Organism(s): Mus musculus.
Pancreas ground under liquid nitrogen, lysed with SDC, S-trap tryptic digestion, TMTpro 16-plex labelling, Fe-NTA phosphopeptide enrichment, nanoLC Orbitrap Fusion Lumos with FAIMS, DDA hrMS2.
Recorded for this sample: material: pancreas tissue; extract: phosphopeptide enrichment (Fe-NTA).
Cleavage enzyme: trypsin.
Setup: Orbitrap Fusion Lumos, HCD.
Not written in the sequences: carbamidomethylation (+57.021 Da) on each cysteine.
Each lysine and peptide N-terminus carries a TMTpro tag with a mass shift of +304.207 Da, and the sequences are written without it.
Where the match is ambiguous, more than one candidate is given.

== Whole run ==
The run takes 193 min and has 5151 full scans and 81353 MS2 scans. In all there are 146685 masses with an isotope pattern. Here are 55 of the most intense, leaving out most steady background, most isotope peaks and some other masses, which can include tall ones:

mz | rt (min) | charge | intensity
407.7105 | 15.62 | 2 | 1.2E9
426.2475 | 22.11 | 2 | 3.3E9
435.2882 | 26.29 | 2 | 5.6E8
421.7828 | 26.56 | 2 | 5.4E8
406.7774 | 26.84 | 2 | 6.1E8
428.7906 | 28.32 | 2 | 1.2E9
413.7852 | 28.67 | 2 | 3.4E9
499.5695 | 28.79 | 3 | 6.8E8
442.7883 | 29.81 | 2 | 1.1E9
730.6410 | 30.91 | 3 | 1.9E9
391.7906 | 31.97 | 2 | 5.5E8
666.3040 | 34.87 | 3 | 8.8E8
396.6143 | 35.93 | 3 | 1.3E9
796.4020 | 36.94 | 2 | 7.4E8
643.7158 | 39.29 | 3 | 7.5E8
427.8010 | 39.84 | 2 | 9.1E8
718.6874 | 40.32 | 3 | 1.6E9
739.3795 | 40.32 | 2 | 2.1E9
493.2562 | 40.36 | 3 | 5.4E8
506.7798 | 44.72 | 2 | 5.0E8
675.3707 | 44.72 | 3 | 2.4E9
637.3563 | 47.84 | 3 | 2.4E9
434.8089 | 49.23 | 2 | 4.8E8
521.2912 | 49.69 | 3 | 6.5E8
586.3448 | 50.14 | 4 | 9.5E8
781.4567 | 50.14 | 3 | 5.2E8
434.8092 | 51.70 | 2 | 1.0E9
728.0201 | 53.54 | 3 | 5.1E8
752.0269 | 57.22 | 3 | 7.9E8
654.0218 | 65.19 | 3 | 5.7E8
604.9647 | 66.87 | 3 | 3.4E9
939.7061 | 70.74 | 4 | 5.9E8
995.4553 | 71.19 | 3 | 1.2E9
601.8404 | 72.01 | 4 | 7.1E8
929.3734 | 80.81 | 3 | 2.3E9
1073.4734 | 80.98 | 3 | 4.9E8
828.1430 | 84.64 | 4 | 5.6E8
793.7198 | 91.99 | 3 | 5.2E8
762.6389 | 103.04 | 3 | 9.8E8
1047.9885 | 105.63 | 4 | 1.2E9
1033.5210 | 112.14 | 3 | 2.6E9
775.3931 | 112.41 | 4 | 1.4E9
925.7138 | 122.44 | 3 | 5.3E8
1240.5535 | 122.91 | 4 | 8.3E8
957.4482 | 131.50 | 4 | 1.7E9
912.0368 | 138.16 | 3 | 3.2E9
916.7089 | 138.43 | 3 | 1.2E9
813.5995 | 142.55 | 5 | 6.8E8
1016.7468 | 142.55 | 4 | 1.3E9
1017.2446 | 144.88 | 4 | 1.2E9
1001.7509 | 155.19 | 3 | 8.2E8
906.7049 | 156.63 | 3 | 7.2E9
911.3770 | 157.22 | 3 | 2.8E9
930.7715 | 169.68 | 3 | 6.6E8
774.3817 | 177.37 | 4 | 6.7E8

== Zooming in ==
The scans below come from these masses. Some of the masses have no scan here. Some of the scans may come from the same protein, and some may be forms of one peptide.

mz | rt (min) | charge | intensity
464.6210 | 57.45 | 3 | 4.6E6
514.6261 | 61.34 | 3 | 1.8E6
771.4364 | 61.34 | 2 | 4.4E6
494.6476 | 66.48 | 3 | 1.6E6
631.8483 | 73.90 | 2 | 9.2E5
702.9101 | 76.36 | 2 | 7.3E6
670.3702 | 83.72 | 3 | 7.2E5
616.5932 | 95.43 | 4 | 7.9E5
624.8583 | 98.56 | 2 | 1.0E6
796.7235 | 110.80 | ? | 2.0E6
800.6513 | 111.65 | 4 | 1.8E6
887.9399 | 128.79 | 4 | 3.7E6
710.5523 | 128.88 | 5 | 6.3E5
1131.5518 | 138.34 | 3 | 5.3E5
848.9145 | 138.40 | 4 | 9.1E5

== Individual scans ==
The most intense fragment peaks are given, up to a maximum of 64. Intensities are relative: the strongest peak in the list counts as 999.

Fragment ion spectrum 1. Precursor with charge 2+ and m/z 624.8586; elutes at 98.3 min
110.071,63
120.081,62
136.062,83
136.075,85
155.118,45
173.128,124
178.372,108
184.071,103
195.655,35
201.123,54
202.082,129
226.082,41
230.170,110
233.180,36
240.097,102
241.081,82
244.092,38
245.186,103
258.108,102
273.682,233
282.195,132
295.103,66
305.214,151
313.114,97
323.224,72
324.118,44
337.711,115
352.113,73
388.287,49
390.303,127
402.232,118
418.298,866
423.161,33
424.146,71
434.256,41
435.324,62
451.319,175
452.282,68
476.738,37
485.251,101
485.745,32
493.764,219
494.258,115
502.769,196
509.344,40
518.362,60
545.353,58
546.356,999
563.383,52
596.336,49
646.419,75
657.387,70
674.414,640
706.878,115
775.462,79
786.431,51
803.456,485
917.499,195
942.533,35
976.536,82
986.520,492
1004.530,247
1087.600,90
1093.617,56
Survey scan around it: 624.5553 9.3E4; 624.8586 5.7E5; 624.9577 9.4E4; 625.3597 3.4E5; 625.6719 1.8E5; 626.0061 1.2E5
Peak annotations:
mz,ion
245.186,y2
418.298,b1
546.356,b2
674.414,b3
803.456,b4
917.499,b5
1004.530,b6
657.387,b3-NH3
786.431,b4-NH3
986.520,b6-H2O
390.303,a1
518.362,a2
646.419,a3
775.462,a4
976.536,a6
173.128,SI-CO internal
184.071,NS-H2O internal
201.123,SI internal
202.082,NS internal
226.082,EN-H2O internal
240.097,QE-H2O internal
244.092,EN internal
258.108,QE internal
305.214,whole tag
Candidates, best first:
1) LQQENSIL (99%)
Protein: Ribosome-binding protein 1 (Rrbp1, Q99PL5)

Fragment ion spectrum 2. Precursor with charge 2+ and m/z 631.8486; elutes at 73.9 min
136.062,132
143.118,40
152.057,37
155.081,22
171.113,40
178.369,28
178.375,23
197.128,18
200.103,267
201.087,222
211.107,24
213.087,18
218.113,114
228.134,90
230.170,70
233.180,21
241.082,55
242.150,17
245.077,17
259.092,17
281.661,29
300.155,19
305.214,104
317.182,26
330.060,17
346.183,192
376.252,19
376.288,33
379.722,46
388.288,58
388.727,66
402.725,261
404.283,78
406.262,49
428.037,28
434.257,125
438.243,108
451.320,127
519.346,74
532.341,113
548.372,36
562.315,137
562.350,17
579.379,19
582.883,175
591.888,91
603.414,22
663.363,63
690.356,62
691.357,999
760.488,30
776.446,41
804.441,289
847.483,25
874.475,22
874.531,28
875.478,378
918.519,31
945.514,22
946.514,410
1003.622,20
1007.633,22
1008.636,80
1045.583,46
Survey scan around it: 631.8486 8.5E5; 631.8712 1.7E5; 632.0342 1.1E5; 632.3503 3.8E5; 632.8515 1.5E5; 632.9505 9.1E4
Peak annotations:
mz,ion
218.113,y2
317.182,y3
434.257,b1
562.315,b2
691.357,b3
804.441,b4
875.478,b5
946.514,b6
1045.583,b7
200.103,y2-H2O
201.087,y2-NH3
300.155,y3-NH3
406.262,a1
663.363,a3
776.446,a4
847.483,a5
918.519,a6
143.118,AV-CO internal
171.113,AV internal
228.134,VQ internal
242.150,AAV internal
305.214,whole tag
Candidates, best first:
1) EQEIAAVQA (99%)
Protein: Ribosome-binding protein 1 (Rrbp1, Q99PL5)

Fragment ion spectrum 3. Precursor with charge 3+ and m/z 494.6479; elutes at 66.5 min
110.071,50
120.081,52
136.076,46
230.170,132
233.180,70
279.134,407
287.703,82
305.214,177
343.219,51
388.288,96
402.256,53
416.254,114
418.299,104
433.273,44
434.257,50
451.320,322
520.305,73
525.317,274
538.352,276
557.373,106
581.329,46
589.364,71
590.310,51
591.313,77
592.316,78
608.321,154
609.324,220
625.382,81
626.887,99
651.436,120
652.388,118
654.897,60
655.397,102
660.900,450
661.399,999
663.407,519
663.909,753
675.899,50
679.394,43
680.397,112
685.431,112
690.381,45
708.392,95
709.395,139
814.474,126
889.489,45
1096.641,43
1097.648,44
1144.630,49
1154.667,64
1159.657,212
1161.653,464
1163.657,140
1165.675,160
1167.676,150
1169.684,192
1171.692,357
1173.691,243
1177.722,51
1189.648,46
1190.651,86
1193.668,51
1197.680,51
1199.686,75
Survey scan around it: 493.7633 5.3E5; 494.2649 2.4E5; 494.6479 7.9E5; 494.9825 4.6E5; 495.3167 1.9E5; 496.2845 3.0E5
Peak annotations:
mz,ion
451.320,y1
538.352,y2
651.436,y3
418.299,b1
287.703,b2 2+
416.254,b4 2+
557.373,b2-NH3
685.431,b3-NH3
343.219,b3-NH3 2+
814.474,b4-NH3
305.214,whole tag
Candidates, best first:
1) LRQELSK (80%)
2) something unlisted (20%)
Protein: Ribosome-binding protein 1 (Rrbp1, Q99PL5) (or a close relative), if the peptide is right

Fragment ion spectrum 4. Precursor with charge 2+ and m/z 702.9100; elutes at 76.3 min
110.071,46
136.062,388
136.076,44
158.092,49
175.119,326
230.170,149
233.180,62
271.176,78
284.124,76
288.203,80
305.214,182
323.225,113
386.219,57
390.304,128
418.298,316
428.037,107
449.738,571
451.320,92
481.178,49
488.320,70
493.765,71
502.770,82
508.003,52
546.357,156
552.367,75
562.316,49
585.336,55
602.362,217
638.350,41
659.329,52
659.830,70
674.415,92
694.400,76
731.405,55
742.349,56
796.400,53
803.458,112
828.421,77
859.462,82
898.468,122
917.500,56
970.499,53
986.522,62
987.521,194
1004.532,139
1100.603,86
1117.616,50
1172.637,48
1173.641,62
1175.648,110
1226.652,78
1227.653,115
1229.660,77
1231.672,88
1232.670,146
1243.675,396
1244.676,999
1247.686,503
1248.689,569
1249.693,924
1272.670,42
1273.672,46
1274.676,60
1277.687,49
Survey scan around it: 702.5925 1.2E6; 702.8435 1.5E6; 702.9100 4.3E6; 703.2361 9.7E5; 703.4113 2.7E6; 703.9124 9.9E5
Compared with scan 1, the neutral mass is about 156.10 Da heavier. Recurring here: that scan's b1, b2, b3, b4, b5 and b6.
Peak annotations:
mz,ion
175.119,y1
288.203,y2
488.320,y4
602.362,y5
731.405,y6
859.462,y7
987.521,y8
418.298,b1
546.357,b2
674.415,b3
803.458,b4
917.500,b5
1004.532,b6
1117.616,b7
158.092,y1-NH3
271.176,y2-NH3
585.336,y5-NH3
970.499,y8-NH3
986.522,b6-H2O
390.304,a1
694.400,precursor-NH3 2+
305.214,whole tag
Candidates, best first:
1) LQQENSILR (99%)
Protein: Ribosome-binding protein 1 (Rrbp1, Q99PL5)

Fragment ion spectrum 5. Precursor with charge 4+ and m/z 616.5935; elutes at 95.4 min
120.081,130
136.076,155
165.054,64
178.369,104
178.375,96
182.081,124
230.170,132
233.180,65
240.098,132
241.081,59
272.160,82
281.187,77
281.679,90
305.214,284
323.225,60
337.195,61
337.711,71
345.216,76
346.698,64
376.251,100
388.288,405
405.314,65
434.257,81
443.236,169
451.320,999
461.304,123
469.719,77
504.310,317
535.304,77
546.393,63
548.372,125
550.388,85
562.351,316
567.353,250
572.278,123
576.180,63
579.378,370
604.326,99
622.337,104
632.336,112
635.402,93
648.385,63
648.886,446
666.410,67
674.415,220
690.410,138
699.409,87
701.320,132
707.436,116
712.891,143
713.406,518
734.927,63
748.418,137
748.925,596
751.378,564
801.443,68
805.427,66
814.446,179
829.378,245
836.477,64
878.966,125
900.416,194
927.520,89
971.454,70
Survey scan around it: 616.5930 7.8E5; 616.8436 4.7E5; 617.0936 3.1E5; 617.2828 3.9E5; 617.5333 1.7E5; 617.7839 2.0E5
Peak annotations:
mz,ion
451.320,y1
579.378,y2
707.436,y3
836.477,y4
434.257,b1
535.304,b2
622.337,b3
751.378,b4
648.886,b6 2+
713.406,b7 2+
748.925,b8 2+
814.446,b9 2+
878.966,b10 2+
562.351,y2-NH3
281.679,y2-NH3 2+
690.410,y3-NH3
604.326,b3-H2O
546.393,LK internal
305.214,whole tag
Candidates, best first:
1) ETSELKEAMEQQK (99%)
Protein: Ribosome-binding protein 1 (Rrbp1, Q99PL5)

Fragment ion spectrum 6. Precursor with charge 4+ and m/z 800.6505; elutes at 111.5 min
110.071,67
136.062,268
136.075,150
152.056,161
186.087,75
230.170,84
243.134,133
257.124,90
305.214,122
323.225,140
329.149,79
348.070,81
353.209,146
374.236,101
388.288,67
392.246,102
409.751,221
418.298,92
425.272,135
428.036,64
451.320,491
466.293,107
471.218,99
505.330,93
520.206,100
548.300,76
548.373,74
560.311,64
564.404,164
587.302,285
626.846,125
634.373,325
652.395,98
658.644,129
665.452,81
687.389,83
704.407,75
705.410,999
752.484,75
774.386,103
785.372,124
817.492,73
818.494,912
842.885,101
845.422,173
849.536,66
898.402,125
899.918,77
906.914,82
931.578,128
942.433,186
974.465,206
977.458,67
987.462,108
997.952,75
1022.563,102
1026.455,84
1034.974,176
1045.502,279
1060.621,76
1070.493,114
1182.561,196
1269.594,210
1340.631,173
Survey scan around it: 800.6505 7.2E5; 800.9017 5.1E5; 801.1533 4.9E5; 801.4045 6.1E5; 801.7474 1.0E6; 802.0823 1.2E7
Peak annotations:
mz,ion
774.386,y6
845.422,y7
974.465,y8
1045.502,y9
1182.561,y10
1269.594,y11
1340.631,y12
785.372,y14 2+
842.885,y15 2+
906.914,y16 2+
942.433,y17 2+
1034.974,y19 2+
1070.493,y20 2+
392.246,b1
505.330,b2
634.373,b3
705.410,b4
818.494,b5
931.578,b6
1060.621,b7
898.402,y16-NH3 2+
997.952,y18-NH3 2+
1026.455,y19-NH3 2+
186.087,GQ internal
243.134,IE internal
257.124,QQ internal
110.071,H immonium
305.214,whole tag
Candidates, best first:
1) SIEALLEAGQAQDTQASHAEANQQQTR (99%)
Protein: Ribosome-binding protein 1 (Rrbp1, Q99PL5)

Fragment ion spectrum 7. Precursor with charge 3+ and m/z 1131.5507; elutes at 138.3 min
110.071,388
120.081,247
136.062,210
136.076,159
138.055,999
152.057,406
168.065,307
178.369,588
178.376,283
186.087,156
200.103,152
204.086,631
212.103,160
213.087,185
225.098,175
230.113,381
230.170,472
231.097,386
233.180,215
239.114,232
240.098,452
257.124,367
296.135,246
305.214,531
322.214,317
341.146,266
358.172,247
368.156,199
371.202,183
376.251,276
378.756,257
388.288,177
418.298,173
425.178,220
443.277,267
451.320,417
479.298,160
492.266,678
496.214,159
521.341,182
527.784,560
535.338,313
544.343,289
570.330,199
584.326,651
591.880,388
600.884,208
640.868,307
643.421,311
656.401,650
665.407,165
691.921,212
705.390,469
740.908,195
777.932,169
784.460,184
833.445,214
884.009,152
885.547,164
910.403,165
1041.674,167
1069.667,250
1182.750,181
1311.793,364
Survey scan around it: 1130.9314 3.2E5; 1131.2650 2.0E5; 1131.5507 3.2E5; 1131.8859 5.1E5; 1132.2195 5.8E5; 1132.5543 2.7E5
Peak annotations:
mz,ion
418.298,b1
371.202,b3 2+
492.266,b5 2+
527.784,b6 2+
584.326,b7 2+
640.868,b8 2+
705.390,b9 2+
740.908,b10 2+
833.445,b12 2+
230.113,y2-H2O
231.097,y2-NH3
358.172,y3-H2O
643.421,b3-H3PO4
322.214,b3-H3PO4 2+
378.756,b4-H3PO4 2+
885.547,b5-H3PO4
443.277,b5-H3PO4 2+
1069.667,b7-H3PO4
535.338,b7-H3PO4 2+
1182.750,b8-H3PO4
591.880,b8-H3PO4 2+
1311.793,b9-H3PO4
656.401,b9-H3PO4 2+
691.921,b10-H3PO4 2+
784.460,b12-H3PO4 2+
884.009,b14-H3PO4 2+
186.087,GQ internal
200.103,QA internal
225.098,SH internal
257.124,QQ internal
296.135,ASH internal
425.178,SHAE internal
110.071,H immonium
305.214,whole tag
Candidates, best first:
1) IRS(ph)IEALLEAGQAQDTQASHAEANQQQT (90%)
Protein: Ribosome-binding protein 1 (Rrbp1, Q99PL5)

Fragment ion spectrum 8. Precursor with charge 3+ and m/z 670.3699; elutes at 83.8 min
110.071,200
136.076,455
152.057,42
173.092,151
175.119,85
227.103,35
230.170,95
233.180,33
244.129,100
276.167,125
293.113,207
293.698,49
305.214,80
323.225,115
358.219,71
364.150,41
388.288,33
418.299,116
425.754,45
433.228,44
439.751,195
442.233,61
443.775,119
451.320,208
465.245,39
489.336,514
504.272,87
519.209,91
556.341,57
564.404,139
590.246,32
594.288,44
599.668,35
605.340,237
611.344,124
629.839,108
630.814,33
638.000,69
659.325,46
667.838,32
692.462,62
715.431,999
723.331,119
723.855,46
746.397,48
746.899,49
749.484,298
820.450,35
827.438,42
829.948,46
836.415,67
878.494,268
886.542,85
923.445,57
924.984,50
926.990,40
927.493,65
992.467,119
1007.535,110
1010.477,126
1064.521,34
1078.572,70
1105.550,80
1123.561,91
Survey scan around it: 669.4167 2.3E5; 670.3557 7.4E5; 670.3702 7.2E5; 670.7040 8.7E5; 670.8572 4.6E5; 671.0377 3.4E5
Peak annotations:
mz,ion
451.320,y1
564.404,y2
692.462,y3
749.484,y4
886.542,y5
443.775,y5 2+
465.245,b1
594.288,b2
723.331,b3
836.415,b4
923.445,b5
1010.477,b6
1123.561,b7
630.814,b8 2+
659.325,b9 2+
992.467,b6-H2O
1105.550,b7-H2O
110.071,H immonium
305.214,whole tag
Candidates, best first:
1) CEELSSLHGQLK (99%)
Protein: Ribosome-binding protein 1 (Rrbp1, Q99PL5)

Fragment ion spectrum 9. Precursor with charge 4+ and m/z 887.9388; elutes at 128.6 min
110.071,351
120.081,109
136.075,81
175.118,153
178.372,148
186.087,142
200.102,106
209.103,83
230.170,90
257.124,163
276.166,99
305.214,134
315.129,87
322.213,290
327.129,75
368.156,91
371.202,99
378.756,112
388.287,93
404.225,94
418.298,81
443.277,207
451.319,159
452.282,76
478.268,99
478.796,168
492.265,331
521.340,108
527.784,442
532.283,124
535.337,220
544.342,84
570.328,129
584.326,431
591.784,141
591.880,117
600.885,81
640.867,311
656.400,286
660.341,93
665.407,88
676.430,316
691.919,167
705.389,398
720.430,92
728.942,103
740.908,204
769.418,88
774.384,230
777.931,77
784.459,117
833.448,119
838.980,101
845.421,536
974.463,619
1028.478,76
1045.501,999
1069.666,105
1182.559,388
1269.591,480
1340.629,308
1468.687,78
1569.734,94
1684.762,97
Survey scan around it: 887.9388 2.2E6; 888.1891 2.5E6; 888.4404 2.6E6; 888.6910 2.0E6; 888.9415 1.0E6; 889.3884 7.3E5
Against scan 7, the neutral mass is about 156.10 Da heavier. The peaks in common include scan 7's b3 2+, b5 2+, b6 2+, b7 2+, b8 2+, b9 2+, b10 2+ and b12 2+.
Peak annotations:
mz,ion
175.118,y1
276.166,y2
404.225,y3
532.283,y4
660.341,y5
774.384,y6
845.421,y7
974.463,y8
1045.501,y9
1182.559,y10
591.784,y10 2+
1269.591,y11
1340.629,y12
1468.687,y13
1569.734,y14
1684.762,y15
418.298,b1
371.202,b3 2+
492.265,b5 2+
527.784,b6 2+
584.326,b7 2+
640.867,b8 2+
705.389,b9 2+
740.908,b10 2+
769.418,b11 2+
833.448,b12 2+
1028.478,y9-NH3
322.213,b3-H3PO4 2+
378.756,b4-H3PO4 2+
443.277,b5-H3PO4 2+
478.796,b6-H3PO4 2+
1069.666,b7-H3PO4
535.337,b7-H3PO4 2+
591.880,b8-H3PO4 2+
656.400,b9-H3PO4 2+
691.919,b10-H3PO4 2+
720.430,b11-H3PO4 2+
784.459,b12-H3PO4 2+
186.087,GQ internal
200.102,QA internal
209.103,HA internal
257.124,QQ internal
315.129,AQD internal
110.071,H immonium
305.214,whole tag
Candidates, best first:
1) IRS(ph)IEALLEAGQAQDTQASHAEANQQQTR (99%)
Protein: Ribosome-binding protein 1 (Rrbp1, Q99PL5)

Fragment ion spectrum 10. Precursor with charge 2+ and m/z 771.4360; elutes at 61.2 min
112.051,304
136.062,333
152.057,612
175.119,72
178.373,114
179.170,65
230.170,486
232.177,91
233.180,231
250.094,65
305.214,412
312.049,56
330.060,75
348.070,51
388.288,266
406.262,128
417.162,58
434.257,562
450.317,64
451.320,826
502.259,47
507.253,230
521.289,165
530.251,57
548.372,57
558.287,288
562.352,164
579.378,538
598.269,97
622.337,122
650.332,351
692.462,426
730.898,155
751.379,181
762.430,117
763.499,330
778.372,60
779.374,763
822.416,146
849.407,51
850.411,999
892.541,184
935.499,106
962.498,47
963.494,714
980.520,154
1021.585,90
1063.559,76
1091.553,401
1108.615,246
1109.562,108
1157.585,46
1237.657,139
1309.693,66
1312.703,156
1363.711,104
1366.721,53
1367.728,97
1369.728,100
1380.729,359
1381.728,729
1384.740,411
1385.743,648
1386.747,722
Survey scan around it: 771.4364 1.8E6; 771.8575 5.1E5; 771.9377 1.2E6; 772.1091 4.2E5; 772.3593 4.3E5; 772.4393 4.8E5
Peak annotations:
mz,ion
451.320,y1
579.378,y2
692.462,y3
763.499,y4
892.541,y5
1021.585,y6
1108.615,y7
434.257,b1
521.289,b2
650.332,b3
779.374,b4
850.411,b5
963.494,b6
1091.553,b7
562.352,y2-NH3
406.262,a1
622.337,a3
751.379,a4
822.416,a5
935.499,a6
1063.559,a7
762.430,precursor-H2O 2+
417.162,SEEA internal
305.214,whole tag
Candidates, best first:
1) ESEEALQK (99%)
Protein: Ribosome-binding protein 1 (Rrbp1, Q99PL5)

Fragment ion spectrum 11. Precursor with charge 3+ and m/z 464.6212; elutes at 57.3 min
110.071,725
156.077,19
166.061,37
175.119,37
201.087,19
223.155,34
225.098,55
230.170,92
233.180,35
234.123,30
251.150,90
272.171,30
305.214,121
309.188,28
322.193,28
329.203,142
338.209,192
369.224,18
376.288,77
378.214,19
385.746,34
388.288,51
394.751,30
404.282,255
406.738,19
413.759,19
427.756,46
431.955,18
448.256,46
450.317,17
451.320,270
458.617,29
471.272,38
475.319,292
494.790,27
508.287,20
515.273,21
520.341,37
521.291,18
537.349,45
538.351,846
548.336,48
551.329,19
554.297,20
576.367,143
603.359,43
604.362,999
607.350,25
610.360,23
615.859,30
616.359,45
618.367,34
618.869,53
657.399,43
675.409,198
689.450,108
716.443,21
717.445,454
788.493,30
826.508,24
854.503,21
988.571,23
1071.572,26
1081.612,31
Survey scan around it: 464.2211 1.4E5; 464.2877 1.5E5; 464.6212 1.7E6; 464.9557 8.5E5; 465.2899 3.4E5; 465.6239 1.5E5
Peak annotations:
mz,ion
451.320,y1
538.351,y2
675.409,y3
338.209,y3 2+
788.493,y4
394.751,y4 2+
988.571,y6
494.790,y6 2+
404.282,b1
475.319,b2
604.362,b3
717.445,b4
854.503,b5
427.756,b5 2+
471.272,b6 2+
520.341,y2-H2O
657.399,y3-H2O
329.203,y3-H2O 2+
385.746,y4-H2O 2+
376.288,a1
576.367,a3
689.450,a4
826.508,a5
458.617,precursor-H2O 3+
201.087,AE internal
223.155,LH-CO internal
225.098,HS internal
251.150,LH internal
110.071,H immonium
305.214,whole tag
Candidates, best first:
1) VAELHSK (99%)
Protein: Ribosome-binding protein 1 (Rrbp1, Q99PL5)

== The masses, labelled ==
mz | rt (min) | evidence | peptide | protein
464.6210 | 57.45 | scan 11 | VAELHSK | Rrbp1
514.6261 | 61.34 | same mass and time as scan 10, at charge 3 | ESEEALQK | Rrbp1
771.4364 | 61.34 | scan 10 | ESEEALQK | Rrbp1
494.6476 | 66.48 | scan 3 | LRQELSK (uncertain) | Rrbp1 (or a close relative), if the peptide is right
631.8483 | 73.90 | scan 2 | EQEIAAVQA | Rrbp1
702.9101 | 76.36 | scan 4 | LQQENSILR | Rrbp1
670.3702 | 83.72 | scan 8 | CEELSSLHGQLK | Rrbp1
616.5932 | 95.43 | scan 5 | ETSELKEAMEQQK | Rrbp1
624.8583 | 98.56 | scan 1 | LQQENSIL | Rrbp1
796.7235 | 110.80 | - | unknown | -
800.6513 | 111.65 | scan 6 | SIEALLEAGQAQDTQASHAEANQQQTR | Rrbp1
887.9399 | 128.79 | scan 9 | IRS(ph)IEALLEAGQAQDTQASHAEANQQQTR | Rrbp1
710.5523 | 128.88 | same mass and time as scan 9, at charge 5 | IRS(ph)IEALLEAGQAQDTQASHAEANQQQTR | Rrbp1
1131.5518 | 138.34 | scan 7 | IRS(ph)IEALLEAGQAQDTQASHAEANQQQT | Rrbp1
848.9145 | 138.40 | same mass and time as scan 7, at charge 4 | IRS(ph)IEALLEAGQAQDTQASHAEANQQQT | Rrbp1

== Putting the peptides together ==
- Scans 1, 2, 4, 5, 6, 7, 8, 9, 10 and 11: 10 peptides of Ribosome-binding protein 1 (Rrbp1, Q99PL5). These scans cover residues 955-963, 1001-1009, 1078-1085, 1118-1124, 1136-1147, 1160-1188 and 1202-1214 of its 1605 residues. Scan 3 may belong here too.